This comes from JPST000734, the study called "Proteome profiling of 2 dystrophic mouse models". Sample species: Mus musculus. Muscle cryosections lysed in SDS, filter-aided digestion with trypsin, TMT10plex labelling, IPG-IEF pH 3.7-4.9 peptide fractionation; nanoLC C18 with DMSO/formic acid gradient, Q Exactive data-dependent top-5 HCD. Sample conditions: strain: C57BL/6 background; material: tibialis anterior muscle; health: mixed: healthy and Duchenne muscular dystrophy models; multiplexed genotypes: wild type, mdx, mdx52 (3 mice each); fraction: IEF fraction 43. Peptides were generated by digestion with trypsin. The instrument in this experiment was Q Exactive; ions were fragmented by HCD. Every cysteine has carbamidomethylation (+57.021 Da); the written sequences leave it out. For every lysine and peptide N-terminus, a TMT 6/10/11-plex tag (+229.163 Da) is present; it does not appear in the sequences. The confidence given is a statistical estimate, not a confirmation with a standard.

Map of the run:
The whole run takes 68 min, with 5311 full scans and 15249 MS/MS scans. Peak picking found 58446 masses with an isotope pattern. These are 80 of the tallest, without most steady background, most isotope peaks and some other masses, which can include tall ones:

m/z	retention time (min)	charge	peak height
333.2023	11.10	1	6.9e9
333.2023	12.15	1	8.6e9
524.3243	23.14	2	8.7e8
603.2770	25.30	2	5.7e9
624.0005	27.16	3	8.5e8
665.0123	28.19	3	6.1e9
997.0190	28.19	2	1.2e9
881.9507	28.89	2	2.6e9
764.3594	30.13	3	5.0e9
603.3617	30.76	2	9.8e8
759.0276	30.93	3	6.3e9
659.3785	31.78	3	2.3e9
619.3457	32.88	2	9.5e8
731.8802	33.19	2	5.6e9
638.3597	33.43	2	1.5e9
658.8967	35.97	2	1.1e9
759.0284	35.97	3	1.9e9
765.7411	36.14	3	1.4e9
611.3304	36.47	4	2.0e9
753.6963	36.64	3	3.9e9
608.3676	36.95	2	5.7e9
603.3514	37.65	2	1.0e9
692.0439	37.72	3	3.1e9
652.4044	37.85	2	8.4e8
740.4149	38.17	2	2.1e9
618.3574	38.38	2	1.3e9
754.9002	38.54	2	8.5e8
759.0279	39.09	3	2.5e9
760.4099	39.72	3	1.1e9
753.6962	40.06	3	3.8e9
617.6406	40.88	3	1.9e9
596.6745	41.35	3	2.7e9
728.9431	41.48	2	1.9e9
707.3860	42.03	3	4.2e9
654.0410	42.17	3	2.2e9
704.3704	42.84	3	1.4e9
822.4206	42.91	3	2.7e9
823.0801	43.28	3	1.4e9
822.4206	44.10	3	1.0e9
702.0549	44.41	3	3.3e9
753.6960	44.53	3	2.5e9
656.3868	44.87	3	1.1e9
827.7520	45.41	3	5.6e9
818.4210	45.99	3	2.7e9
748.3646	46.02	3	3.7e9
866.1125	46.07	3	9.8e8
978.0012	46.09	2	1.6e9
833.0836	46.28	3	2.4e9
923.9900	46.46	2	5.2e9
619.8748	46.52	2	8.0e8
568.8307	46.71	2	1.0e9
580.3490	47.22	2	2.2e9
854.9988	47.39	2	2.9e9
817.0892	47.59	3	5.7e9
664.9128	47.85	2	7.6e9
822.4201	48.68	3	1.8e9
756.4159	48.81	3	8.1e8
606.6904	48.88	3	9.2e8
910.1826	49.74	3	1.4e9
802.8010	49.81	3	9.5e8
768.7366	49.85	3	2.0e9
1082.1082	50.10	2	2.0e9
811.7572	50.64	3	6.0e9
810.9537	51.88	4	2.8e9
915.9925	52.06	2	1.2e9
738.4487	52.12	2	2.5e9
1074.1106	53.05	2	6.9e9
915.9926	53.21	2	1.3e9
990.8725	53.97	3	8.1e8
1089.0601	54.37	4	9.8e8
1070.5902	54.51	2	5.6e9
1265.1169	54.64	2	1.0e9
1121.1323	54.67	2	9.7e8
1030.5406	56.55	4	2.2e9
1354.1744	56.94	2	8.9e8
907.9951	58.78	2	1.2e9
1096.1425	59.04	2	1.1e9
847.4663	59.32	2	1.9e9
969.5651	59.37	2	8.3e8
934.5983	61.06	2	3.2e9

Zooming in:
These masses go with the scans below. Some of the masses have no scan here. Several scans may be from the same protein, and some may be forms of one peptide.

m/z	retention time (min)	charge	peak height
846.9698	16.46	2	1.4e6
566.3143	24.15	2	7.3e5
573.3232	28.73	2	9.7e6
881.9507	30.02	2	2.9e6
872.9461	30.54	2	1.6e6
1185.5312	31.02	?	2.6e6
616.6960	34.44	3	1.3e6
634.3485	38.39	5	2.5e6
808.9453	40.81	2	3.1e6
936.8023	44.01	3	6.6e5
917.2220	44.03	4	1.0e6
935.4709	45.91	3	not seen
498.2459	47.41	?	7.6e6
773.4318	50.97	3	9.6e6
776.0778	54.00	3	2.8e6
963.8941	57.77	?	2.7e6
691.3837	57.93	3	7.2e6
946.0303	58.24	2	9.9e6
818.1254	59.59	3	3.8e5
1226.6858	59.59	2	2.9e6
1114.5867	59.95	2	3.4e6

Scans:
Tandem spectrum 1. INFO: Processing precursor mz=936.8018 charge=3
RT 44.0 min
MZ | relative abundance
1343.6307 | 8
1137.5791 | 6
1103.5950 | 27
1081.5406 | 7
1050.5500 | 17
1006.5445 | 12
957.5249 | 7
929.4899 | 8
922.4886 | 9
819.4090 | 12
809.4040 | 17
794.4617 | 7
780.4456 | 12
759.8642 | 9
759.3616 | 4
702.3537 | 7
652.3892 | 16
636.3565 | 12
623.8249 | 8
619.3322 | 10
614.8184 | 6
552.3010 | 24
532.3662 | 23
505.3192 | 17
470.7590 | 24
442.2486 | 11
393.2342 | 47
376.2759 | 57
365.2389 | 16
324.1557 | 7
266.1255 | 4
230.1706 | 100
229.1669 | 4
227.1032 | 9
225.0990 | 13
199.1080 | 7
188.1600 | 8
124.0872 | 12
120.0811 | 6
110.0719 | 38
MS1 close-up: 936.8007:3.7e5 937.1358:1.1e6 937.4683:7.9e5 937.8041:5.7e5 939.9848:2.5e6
Assignments: {"376.2759": "y1 +K", "505.3192": "y2 +E", "652.3892": "y3 +F", "780.4456": "y4 +Q", "1006.5445": "y6 +PE", "1103.5950": "y7 +P", "552.3010": "y7++", "393.2342": "b1 +Y", "619.3322": "b3 +PE", "809.4040": "b4 +W[+3.9949]", "922.4886": "b5 +L", "1050.5500": "b6 +Q", "1137.5791": "b7 +S", "759.3616": "b10++ +HQD", "365.2389": "a1", "199.1080": "internal TP", "225.0990": "internal SH", "227.1032": "internal PE", "266.1255": "internal HQ", "324.1557": "internal PPE", "110.0719": "immonium H", "120.0811": "immonium F", "230.1706": "whole tag"}
Interpretation: YPEW[+3.9949]LQSHQDSTPPEQFEK
ID confidence: 0.90
From: Peroxisomal biogenesis factor 19 (Pex19, Q8VCI5)

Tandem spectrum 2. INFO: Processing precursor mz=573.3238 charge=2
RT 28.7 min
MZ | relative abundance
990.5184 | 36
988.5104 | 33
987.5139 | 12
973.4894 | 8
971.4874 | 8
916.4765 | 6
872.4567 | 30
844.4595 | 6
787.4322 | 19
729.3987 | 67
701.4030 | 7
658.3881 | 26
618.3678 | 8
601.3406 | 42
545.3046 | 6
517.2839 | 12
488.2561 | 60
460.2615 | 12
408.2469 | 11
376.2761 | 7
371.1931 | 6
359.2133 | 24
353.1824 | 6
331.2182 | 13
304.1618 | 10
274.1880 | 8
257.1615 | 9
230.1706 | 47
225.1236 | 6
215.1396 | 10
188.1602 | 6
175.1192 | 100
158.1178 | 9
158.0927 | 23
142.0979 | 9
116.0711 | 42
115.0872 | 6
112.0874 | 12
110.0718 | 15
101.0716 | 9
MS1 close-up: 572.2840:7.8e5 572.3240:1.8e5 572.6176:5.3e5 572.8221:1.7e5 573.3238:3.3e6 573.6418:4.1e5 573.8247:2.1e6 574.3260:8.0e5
Assignments: {"175.1192": "y1 +R", "274.1880": "y2 +V", "545.3046": "y4 +QE[+14.0157]", "658.3881": "y5 +I", "787.4322": "y6 +E", "359.2133": "b1 +E", "488.2561": "b2 +E", "601.3406": "b3 +I", "729.3987": "b4 +Q", "872.4567": "b5 +E[+14.0157]", "158.0927": "y1-NH3", "257.1615": "y2-NH3", "331.2182": "a1", "460.2615": "a2", "701.4030": "a4", "844.4595": "a5", "353.1824": "internal EIQ-H2O", "371.1931": "internal EIQ", "101.0716": "immonium Q", "112.0874": "immonium R-NH3", "230.1706": "whole tag"}
Interpretation: EEIQE[+14.0157]VR
ID confidence: 0.60
Alternatives: EELQE[+14.0157]VR (confidence 0.30)
Leucine and isoleucine cannot be told apart here.
From: Pyruvate dehydrogenase E1 component subunit alpha, somatic form, mitochondrial (Pdha1, P35486) (or a close relative)

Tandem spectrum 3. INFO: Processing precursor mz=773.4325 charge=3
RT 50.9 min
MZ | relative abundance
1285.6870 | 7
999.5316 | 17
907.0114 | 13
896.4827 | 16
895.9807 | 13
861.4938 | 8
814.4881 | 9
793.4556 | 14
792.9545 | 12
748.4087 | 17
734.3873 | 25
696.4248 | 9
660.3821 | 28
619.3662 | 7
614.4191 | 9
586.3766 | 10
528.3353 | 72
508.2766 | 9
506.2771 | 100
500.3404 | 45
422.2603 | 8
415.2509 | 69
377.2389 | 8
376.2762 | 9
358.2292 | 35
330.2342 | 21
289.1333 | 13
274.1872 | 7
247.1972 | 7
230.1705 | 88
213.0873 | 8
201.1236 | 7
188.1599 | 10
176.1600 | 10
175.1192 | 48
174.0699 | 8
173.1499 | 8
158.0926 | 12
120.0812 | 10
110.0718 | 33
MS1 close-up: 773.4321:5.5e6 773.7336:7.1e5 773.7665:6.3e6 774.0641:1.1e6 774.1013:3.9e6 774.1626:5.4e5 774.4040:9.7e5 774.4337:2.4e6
Assignments: {"175.1192": "y1 +R", "506.2771": "y4 +SLM", "734.3873": "y6 +ID", "660.3821": "y9++ +IKD", "895.9807": "y14++", "358.2292": "b1 +Q", "415.2509": "b2 +G", "528.3353": "b3 +L", "696.4248": "b5 +PA", "999.5316": "b8 +TSD", "792.9545": "b11++ +IKD", "907.0114": "b13++ +ID", "158.0926": "y1-NH3", "289.1333": "y2-NH3", "330.2342": "a1", "500.3404": "a3", "201.1236": "internal SL", "586.3766": "internal DIK", "230.1705": "whole tag", "793.4556": "b11++ 13C", "896.4827": "y14++ 13C"}
Interpretation: QGLPATSDIKDIDSLMR
ID confidence: 0.99
From: Phospholipid-transporting ATPase IA (Atp8a1, P70704)

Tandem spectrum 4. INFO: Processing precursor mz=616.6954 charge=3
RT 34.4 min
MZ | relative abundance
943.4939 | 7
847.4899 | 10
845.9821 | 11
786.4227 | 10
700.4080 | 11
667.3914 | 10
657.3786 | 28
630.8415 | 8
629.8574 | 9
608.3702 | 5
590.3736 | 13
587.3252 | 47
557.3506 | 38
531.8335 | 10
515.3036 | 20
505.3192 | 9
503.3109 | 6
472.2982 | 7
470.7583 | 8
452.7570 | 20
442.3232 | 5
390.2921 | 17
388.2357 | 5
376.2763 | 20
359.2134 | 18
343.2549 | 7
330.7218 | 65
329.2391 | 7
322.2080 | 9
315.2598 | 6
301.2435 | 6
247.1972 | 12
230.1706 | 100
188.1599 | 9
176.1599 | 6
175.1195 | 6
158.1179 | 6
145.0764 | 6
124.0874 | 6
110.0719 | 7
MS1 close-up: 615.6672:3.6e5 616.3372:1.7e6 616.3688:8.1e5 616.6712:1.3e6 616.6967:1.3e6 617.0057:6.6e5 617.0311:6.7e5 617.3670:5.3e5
Assignments: {"376.2763": "y1 +K", "590.3736": "y3 +E[+14.0157]A", "531.8335": "y5++ +KD", "667.3914": "y8++ +GVD", "343.2549": "b1 +L", "515.3036": "b3 +GD", "786.4227": "b6 +GVD", "629.8574": "b8++ +KD", "315.2598": "a1", "230.1706": "whole tag"}
Interpretation: LGDGVDKDE[+14.0157]AK
ID confidence: 0.90
From: Cytochrome c oxidase assembly factor 7 (Coa7, Q921H9)

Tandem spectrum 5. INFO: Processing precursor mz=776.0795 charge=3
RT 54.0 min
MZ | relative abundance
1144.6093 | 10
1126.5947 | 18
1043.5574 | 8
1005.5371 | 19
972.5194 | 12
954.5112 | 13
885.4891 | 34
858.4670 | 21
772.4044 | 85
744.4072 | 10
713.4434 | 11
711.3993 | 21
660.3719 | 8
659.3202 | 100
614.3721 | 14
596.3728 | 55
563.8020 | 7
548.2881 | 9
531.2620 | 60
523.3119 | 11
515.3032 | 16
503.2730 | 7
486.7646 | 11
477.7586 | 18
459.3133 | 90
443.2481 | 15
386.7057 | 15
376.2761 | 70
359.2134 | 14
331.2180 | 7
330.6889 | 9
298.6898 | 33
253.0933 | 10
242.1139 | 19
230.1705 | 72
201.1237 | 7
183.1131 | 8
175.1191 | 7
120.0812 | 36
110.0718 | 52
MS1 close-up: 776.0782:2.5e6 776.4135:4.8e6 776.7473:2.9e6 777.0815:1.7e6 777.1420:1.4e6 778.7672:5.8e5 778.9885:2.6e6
Assignments: {"376.2761": "y1 +K", "523.3119": "y2 +M[+15.9949]", "660.3719": "y3 +H", "330.6889": "y3++", "359.2134": "b1 +E", "531.2620": "b3 +GD", "659.3202": "b4 +Q", "772.4044": "b5 +L", "885.4891": "b6 +L", "972.5194": "b7 +S", "1043.5574": "b8 +A", "1144.6093": "b9 +T", "459.3133": "y2-CH4SO", "596.3728": "y3-CH4SO", "298.6898": "y3-CH4SO++", "711.3993": "y4-CH4SO", "858.4670": "y5-CH4SO", "1005.5371": "y6-CH4SO", "954.5112": "b7-H2O", "1126.5947": "b9-H2O", "331.2180": "a1", "744.4072": "a5", "183.1131": "internal LS-H2O", "201.1237": "internal LS", "253.0933": "internal DH", "110.0718": "immonium H", "120.0812": "immonium F", "230.1705": "whole tag"}
Interpretation: EGDQLLSATIFFDHM[+15.9949]K
ID confidence: 0.99
From: AHNAK nucleoprotein 2 (Ahnak2, A0A7N9VR94)

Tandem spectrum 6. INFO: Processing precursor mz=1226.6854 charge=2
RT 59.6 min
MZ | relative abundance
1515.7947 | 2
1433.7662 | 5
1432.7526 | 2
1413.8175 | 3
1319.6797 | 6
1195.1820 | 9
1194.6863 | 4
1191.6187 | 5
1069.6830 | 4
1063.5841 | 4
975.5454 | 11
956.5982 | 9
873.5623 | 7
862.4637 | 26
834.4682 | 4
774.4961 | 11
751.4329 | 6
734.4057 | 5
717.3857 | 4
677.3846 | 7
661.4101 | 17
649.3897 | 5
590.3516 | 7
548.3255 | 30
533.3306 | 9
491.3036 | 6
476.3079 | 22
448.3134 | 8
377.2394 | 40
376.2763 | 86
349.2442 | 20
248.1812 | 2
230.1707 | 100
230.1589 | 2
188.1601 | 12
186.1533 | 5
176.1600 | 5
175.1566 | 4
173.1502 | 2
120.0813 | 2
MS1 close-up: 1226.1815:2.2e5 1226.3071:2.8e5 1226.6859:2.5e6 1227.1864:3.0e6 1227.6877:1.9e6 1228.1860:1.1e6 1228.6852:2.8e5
Assignments: {"376.2763": "y1 +K", "491.3036": "y2 +D", "548.3255": "y3 +G", "661.4101": "y4 +L", "774.4961": "y5 +L", "873.5623": "y6 +V", "377.2394": "b1 +F", "476.3079": "b2 +V", "533.3306": "b3 +G", "590.3516": "b4 +G", "677.3846": "b5 +S", "734.4057": "b6 +G", "862.4637": "b7 +Q", "975.5454": "b8 +I", "1191.6187": "b10 +SE", "1319.6797": "b11 +Q", "956.5982": "y7-CH4SO", "1069.6830": "y8-CH4SO", "1413.8175": "y11-CH4SO", "1515.7947": "b13-CH4SO", "349.2442": "a1", "448.3134": "a2", "649.3897": "a5", "834.4682": "a7", "1194.6863": "p-CH4SO++", "120.0813": "immonium F", "230.1707": "whole tag", "1195.1820": "p-CH4SO++ 13C"}
Interpretation: FVGGSGQISEQIM[+15.9949]VLLGDK
ID confidence: 0.99
From: Amine oxidase [flavin-containing] A (Maoa, Q64133)

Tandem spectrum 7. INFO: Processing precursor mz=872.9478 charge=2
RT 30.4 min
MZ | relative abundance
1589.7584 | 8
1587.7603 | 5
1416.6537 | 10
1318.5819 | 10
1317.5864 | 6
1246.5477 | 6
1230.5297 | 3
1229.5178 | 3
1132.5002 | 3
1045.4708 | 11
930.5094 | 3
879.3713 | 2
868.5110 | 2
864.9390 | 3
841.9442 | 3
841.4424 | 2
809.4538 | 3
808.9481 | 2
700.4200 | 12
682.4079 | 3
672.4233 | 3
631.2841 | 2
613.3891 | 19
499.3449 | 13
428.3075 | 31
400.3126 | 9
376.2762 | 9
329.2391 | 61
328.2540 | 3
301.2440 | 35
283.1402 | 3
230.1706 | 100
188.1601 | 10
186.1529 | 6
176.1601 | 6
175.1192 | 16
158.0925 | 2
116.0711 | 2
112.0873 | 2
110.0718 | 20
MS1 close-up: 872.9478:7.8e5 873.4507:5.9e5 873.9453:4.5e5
Assignments: {"175.1192": "y1 +R", "1045.4708": "y9", "1132.5002": "y10 +S", "1246.5477": "y11 +N", "1317.5864": "y12 +A", "1416.6537": "y13 +V", "329.2391": "b1 +V", "428.3075": "b2 +V", "499.3449": "b3 +A", "613.3891": "b4 +N", "700.4200": "b5 +S", "868.5110": "b7 +PA", "158.0925": "y1-NH3", "1229.5178": "y11-NH3", "682.4079": "b5-H2O", "301.2440": "a1", "400.3126": "a2", "672.4233": "a5", "283.1402": "internal PAN", "112.0873": "immonium R-NH3", "230.1706": "whole tag", "1230.5297": "y11-NH3 13C", "1318.5819": "y12 13C"}
Interpretation: VVANSPANAD[-18.0106]YQER
ID confidence: 0.75
Alternatives: VVANSPANADYQE[-18.0106]R (confidence 0.05); something else (confidence 0.20)
The site of the modification is ambiguous.
From: Isoform 2 of LIM domain-binding protein 3 (Ldb3, Q9JKS4-2) (or a close relative)

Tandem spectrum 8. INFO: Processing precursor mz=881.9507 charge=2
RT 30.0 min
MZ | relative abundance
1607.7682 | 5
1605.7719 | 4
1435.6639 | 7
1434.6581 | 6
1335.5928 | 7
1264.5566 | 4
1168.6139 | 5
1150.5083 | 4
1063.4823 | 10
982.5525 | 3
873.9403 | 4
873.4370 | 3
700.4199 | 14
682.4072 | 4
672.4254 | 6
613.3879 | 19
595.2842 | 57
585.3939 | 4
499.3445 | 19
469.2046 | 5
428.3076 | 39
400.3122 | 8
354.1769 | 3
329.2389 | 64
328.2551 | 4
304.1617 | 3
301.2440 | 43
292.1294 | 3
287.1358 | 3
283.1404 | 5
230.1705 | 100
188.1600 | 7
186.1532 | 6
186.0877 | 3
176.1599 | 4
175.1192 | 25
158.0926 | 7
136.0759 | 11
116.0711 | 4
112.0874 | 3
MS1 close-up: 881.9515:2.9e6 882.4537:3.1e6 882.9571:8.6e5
Assignments: {"175.1192": "y1 +R", "304.1617": "y2 +E", "595.2842": "y4 +YQ", "1063.4823": "y9", "1150.5083": "y10 +S", "1264.5566": "y11 +N", "1335.5928": "y12 +A", "1434.6581": "y13 +V", "329.2389": "b1 +V", "428.3076": "b2 +V", "499.3445": "b3 +A", "613.3879": "b4 +N", "700.4199": "b5 +S", "982.5525": "b8 +PAN", "1168.6139": "b10 +AD", "158.0926": "y1-NH3", "287.1358": "y2-NH3", "682.4072": "b5-H2O", "301.2440": "a1", "400.3122": "a2", "585.3939": "a4", "672.4254": "a5", "873.4370": "p-NH3++", "186.0877": "internal AN", "283.1404": "internal PAN", "292.1294": "internal YQ", "354.1769": "internal PANA", "469.2046": "internal PANAD", "112.0874": "immonium R-NH3", "136.0759": "immonium Y", "230.1705": "whole tag", "873.9403": "p-NH3++ 13C", "1435.6639": "y13 13C"}
Interpretation: VVANSPANADYQER
ID confidence: 0.99
From: Isoform 2 of LIM domain-binding protein 3 (Ldb3, Q9JKS4-2) (or a close relative)

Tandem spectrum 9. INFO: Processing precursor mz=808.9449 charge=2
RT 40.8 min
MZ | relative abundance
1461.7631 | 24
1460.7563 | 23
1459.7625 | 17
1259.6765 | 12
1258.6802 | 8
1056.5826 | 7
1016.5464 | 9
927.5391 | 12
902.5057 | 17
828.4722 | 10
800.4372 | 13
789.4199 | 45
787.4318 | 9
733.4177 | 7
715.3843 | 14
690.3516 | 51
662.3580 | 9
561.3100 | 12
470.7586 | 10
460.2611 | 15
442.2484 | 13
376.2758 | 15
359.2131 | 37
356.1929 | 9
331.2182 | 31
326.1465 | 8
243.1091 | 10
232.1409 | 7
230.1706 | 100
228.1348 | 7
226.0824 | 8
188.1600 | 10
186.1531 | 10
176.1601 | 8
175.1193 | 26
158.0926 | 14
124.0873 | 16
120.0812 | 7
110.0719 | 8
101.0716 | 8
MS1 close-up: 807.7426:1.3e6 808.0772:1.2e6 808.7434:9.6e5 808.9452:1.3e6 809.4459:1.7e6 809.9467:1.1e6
Assignments: {"175.1193": "y1 +R", "232.1409": "y2 +G", "715.3843": "y6", "828.4722": "y7 +I", "927.5391": "y8 +V", "1056.5826": "y9 +E", "1258.6802": "y11 +TT", "359.2131": "b1 +E", "460.2611": "b2 +T", "561.3100": "b3 +T", "690.3516": "b4 +E", "789.4199": "b5 +V", "902.5057": "b6 +I", "1016.5464": "b7 +N", "158.0926": "y1-NH3", "442.2484": "b2-H2O", "331.2182": "a1", "662.3580": "a4", "800.4372": "p-NH3++", "228.1348": "internal IN", "243.1091": "internal NQ", "356.1929": "internal INQ", "101.0716": "immonium Q", "230.1706": "whole tag", "1259.6765": "y11 13C"}
Interpretation: ETTEVINQLQGR
ID confidence: 0.99
From: Nesprin-1 (Syne1, Q6ZWR6)

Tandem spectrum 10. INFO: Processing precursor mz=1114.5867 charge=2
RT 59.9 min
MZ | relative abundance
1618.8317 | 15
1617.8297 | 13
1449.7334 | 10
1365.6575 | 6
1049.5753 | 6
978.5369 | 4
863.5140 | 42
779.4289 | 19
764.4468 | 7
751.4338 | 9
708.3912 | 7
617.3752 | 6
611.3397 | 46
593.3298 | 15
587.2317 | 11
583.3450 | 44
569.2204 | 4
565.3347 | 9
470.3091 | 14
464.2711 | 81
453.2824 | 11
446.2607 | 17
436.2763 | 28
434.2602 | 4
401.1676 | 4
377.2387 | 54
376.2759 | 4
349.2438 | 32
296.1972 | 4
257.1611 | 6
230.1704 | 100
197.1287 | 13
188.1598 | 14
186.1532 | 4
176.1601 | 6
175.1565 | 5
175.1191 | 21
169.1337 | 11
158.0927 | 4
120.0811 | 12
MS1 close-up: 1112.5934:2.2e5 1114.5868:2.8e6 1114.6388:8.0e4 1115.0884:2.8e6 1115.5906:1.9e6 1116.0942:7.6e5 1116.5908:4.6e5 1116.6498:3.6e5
Assignments: {"175.1191": "y1 +R", "470.3091": "y4 +PVV", "617.3752": "y5 +F", "764.4468": "y6 +F", "863.5140": "y7 +V", "978.5369": "y8 +D", "1049.5753": "y9 +A", "1449.7334": "y13", "1617.8297": "y15 +PA", "377.2387": "b1 +F", "464.2711": "b2 +S", "611.3397": "b3 +F", "708.3912": "b4 +P", "779.4289": "b5 +A", "1365.6575": "b11", "158.0927": "y1-NH3", "257.1611": "y2-NH3", "453.2824": "y4-NH3", "446.2607": "b2-H2O", "593.3298": "b3-H2O", "349.2438": "a1", "436.2763": "a2", "583.3450": "a3", "751.4338": "a5", "169.1337": "internal PV-CO", "197.1287": "internal PV", "296.1972": "internal PVV", "401.1676": "internal PSSE", "587.2317": "internal PSSEAD", "120.0811": "immonium F", "230.1704": "whole tag", "1618.8317": "y15 13C"}
Interpretation: FSFPAPSSEADVFFPVVR
ID confidence: 0.99
From: AHNAK nucleoprotein 2 (Ahnak2, A0A7N9VR94)

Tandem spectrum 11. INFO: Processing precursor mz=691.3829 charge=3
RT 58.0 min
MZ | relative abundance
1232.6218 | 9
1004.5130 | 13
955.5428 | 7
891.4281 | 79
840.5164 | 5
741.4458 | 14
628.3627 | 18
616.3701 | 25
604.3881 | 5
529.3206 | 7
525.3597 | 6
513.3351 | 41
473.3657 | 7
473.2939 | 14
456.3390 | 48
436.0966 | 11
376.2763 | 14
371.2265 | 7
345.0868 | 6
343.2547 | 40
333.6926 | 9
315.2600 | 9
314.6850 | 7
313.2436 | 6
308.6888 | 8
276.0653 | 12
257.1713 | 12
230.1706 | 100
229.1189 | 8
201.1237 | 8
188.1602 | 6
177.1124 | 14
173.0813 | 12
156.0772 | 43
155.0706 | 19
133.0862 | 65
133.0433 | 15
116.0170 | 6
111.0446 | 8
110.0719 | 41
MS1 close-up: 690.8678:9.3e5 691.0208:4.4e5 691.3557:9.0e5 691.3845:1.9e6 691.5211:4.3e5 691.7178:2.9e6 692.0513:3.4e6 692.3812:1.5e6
Assignments: {"156.0772": "y1 +H", "513.3351": "y2 +K", "257.1713": "y2++", "628.3627": "y3 +D", "314.6850": "y3++", "741.4458": "y4 +L", "371.2265": "y4++", "840.5164": "y5 +V", "955.5428": "y6 +D", "343.2547": "b1 +L", "456.3390": "b2 +I", "616.3701": "b3 +C", "891.4281": "b5 +CD", "1004.5130": "b6 +I", "1232.6218": "b8 +LD", "315.2600": "a1", "201.1237": "internal DI-CO", "229.1189": "internal DI", "276.0653": "internal CD", "436.0966": "internal CCD", "473.2939": "internal DK", "110.0719": "immonium H", "133.0433": "immonium C(cam)", "230.1706": "whole tag"}
Interpretation: LICCDILDVLDKH
ID confidence: 0.99
From: 14-3-3 protein epsilon (Ywhae, P62259)

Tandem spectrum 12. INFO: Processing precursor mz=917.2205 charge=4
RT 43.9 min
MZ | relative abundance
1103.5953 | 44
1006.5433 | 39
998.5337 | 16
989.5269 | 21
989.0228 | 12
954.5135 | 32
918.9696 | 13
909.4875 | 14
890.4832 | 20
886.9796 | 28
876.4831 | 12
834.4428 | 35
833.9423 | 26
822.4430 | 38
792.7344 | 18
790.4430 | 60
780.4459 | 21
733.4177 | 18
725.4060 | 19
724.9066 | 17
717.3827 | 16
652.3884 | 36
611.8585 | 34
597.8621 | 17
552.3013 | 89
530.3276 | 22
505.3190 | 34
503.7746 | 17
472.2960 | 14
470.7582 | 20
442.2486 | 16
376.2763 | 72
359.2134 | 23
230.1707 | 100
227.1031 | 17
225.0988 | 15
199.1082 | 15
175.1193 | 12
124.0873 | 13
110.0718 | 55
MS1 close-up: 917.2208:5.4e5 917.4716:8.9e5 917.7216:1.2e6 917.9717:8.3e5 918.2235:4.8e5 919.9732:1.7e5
Against scan 1, the neutral mass is about 857.47 Da heavier. The peaks in common include scan 1's y1, y2, y3, y4, y6, y7 and y7++.
Assignments: {"376.2763": "y1 +K", "505.3190": "y2 +E", "652.3884": "y3 +F", "780.4459": "y4 +Q", "909.4875": "y5 +E", "1006.5433": "y6 +P", "503.7746": "y6++", "1103.5953": "y7 +P", "552.3013": "y7++", "359.2134": "b1 +E", "472.2960": "b2 +I", "530.3276": "b5++ +TEK", "611.8585": "b6++ +Y", "724.9066": "b8++ +PE", "833.9423": "b9++ +W[+31.9898]", "890.4832": "b10++ +L", "954.5135": "b11++ +Q", "989.0228": "b12-H2O++", "199.1082": "internal TP", "225.0988": "internal SH", "227.1031": "internal PE", "110.0718": "immonium H", "230.1707": "whole tag", "725.4060": "b8++ 13C", "834.4428": "b9++ 13C", "989.5269": "b12-H2O++ 13C"}
Interpretation: EITEKYPEW[+31.9898]LQSHQDSTPPEQFEK
ID confidence: 0.90
From: Peroxisomal biogenesis factor 19 (Pex19, Q8VCI5)

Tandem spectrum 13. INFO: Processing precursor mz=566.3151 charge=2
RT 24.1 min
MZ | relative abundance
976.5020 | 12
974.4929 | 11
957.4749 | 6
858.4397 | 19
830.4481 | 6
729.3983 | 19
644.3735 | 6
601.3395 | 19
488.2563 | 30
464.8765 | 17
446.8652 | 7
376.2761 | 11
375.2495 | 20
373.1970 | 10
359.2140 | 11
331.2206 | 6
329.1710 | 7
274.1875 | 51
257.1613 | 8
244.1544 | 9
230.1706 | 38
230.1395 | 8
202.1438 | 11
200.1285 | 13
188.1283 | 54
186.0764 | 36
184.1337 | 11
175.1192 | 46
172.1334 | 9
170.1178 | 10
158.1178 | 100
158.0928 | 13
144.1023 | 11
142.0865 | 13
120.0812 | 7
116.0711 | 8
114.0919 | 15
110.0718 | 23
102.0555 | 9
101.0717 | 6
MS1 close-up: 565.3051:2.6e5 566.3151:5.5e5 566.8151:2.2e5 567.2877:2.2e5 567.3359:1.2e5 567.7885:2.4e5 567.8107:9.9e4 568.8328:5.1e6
Assignments: {"175.1192": "y1 +R", "274.1875": "y2 +V", "644.3735": "y5 +IQE", "359.2140": "b1 +E", "488.2563": "b2 +E", "601.3395": "b3 +I", "729.3983": "b4 +Q", "858.4397": "b5 +E", "158.0928": "y1-NH3", "257.1613": "y2-NH3", "331.2206": "a1", "830.4481": "a5", "101.0717": "immonium Q", "102.0555": "immonium E", "230.1706": "whole tag"}
Interpretation: EEIQEVR
ID confidence: 0.65
Alternatives: EELQEVR (confidence 0.35)
Leucine and isoleucine cannot be told apart here.
From: Pyruvate dehydrogenase E1 component subunit alpha, somatic form, mitochondrial (Pdha1, P35486) (or a close relative)

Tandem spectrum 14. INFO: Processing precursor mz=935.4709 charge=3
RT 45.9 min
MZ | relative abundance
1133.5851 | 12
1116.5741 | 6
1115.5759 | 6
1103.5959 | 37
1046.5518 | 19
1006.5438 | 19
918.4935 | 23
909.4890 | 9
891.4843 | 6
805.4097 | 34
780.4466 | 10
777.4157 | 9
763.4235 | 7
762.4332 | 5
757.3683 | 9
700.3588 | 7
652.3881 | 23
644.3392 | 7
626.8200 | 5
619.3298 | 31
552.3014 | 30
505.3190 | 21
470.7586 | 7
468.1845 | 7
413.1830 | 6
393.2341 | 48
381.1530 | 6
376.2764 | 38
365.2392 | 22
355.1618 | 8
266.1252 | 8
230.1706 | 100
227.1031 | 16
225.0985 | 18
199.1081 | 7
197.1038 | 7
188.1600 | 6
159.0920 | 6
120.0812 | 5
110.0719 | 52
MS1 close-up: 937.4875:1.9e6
Compared with scan 1, the neutral mass is about 3.99 Da lighter. The peaks in common include that scan's b3, y1, y2, y3, y4, y6, y7 and y7++. Moved by the same mass, divided by the ion's charge: that scan's b4 to 805.4097, b5 to 918.4935, b6 to 1046.5518, b7 to 1133.5851, b10++ to 757.3683.
Assignments: {"376.2764": "y1 +K", "505.3190": "y2 +E", "652.3881": "y3 +F", "780.4466": "y4 +Q", "909.4890": "y5 +E", "1006.5438": "y6 +P", "1103.5959": "y7 +P", "552.3014": "y7++", "393.2341": "b1 +Y", "619.3298": "b3 +PE", "805.4097": "b4 +W", "918.4935": "b5 +L", "1046.5518": "b6 +Q", "1133.5851": "b7 +S", "757.3683": "b10++ +HQD", "762.4332": "y4-H2O", "763.4235": "y4-NH3", "891.4843": "y5-H2O", "1115.5759": "b7-H2O", "626.8200": "b8-H2O++", "365.2392": "a1", "777.4157": "a4", "197.1038": "internal SH-CO", "199.1081": "internal TP", "225.0985": "internal SH", "227.1031": "internal PE", "266.1252": "internal HQ", "355.1618": "internal PEQ", "381.1530": "internal HQD", "413.1830": "internal PEW", "468.1845": "internal SHQD", "110.0719": "immonium H", "120.0812": "immonium F", "159.0920": "immonium W", "230.1706": "whole tag", "1116.5741": "b7-H2O 13C"}
Interpretation: YPEWLQSHQDSTPPEQFEK
ID confidence: 0.99
From: Peroxisomal biogenesis factor 19 (Pex19, Q8VCI5)

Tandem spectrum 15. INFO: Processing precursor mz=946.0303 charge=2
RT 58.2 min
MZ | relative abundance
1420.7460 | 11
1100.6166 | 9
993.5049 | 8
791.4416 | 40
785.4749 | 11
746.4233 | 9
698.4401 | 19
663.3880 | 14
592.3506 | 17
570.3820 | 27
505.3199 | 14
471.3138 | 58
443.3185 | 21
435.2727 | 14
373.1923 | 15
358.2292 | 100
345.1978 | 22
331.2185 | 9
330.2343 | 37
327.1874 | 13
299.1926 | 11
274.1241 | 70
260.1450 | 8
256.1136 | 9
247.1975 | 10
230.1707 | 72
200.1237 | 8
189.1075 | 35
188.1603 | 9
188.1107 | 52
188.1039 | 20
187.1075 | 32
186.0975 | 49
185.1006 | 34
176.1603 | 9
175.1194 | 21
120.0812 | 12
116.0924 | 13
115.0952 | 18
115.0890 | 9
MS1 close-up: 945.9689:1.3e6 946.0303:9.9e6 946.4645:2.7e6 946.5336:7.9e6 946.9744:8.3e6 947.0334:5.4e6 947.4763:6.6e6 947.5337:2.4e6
Assignments: {"175.1194": "y1 +R", "435.2727": "y3 +IF", "791.4416": "y6 +LNE", "993.5049": "y8 +SD", "1420.7460": "y12", "358.2292": "b1 +Q", "471.3138": "b2 +I", "570.3820": "b3 +V", "698.4401": "b4 +Q", "785.4749": "b5 +S", "1100.6166": "b8 +ISD", "330.2343": "a1", "443.3185": "a2", "120.0812": "immonium F", "230.1707": "whole tag"}
Interpretation: QIVQSISDLNEIFR
ID confidence: 0.99
From: Syntaxin-16 (Stx16, Q8BVI5)

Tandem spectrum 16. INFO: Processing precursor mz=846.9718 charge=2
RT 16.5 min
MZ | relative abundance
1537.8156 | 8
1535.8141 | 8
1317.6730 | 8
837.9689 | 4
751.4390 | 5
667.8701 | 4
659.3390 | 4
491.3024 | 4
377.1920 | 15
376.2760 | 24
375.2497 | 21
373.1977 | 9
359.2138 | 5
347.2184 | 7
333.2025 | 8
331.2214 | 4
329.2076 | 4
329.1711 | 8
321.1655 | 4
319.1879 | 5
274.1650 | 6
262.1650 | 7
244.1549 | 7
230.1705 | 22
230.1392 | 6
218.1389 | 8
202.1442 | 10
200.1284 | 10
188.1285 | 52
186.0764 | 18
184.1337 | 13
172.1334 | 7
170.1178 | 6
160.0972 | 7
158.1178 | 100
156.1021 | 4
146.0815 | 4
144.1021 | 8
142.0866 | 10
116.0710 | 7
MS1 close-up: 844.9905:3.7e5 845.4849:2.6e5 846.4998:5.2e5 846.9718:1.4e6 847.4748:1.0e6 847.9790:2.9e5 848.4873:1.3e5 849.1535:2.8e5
Assignments: {"376.2760": "y1 +K", "491.3024": "y2 +D", "667.8701": "y8++", "359.2138": "b1 +E", "1317.6730": "b8", "659.3390": "b8++", "331.2214": "a1", "837.9689": "p-H2O++", "230.1705": "whole tag"}
Interpretation: EENKGGEDK
ID confidence: 0.90
From: 14-3-3 protein epsilon (Ywhae, P62259)

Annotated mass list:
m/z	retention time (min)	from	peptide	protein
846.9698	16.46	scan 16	EENKGGEDK	Ywhae
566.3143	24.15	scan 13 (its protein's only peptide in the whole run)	EEIQEVR (I or L uncertain)	Pdha1 (or a close relative) (rests on one peptide)
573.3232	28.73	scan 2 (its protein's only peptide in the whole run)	EEIQE[+14.0157]VR (I or L uncertain)	Pdha1 (or a close relative) (rests on one peptide)
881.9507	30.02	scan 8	VVANSPANADYQER	Ldb3 (or a close relative)
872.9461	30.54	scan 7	VVANSPANAD[-18.0106]YQER (site uncertain)	Ldb3 (or a close relative)
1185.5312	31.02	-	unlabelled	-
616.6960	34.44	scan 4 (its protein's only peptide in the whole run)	LGDGVDKDE[+14.0157]AK	Coa7 (rests on one peptide)
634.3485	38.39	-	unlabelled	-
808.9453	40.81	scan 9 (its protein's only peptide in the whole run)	ETTEVINQLQGR	Syne1 (rests on one peptide)
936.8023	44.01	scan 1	YPEW[+3.9949]LQSHQDSTPPEQFEK	Pex19
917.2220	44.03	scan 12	EITEKYPEW[+31.9898]LQSHQDSTPPEQFEK	Pex19
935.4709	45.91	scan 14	YPEWLQSHQDSTPPEQFEK	Pex19
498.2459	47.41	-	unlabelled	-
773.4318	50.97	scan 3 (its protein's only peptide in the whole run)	QGLPATSDIKDIDSLMR	Atp8a1 (rests on one peptide)
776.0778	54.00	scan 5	EGDQLLSATIFFDHM[+15.9949]K	Ahnak2
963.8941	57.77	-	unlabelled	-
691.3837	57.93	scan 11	LICCDILDVLDKH	Ywhae
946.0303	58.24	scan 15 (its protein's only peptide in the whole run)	QIVQSISDLNEIFR	Stx16 (rests on one peptide)
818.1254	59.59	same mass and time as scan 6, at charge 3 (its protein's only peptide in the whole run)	FVGGSGQISEQIM[+15.9949]VLLGDK	Maoa (rests on one peptide)
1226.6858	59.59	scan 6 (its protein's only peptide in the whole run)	FVGGSGQISEQIM[+15.9949]VLLGDK	Maoa (rests on one peptide)
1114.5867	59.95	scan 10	FSFPAPSSEADVFFPVVR	Ahnak2

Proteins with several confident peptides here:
- Scans 1, 12 and 14: 2 peptides of Peroxisomal biogenesis factor 19 (Pex19, Q8VCI5). These scans cover residues 194-217 of its 299 residues.
- Scans 5 and 10: 2 peptides of AHNAK nucleoprotein 2 (Ahnak2, A0A7N9VR94). These scans cover residues 151-166 and 3125-3142 of its 3501 residues.
- Scans 11 and 16: 2 peptides of 14-3-3 protein epsilon (Ywhae, P62259). These scans cover residues 70-78 and 95-107 of its 255 residues.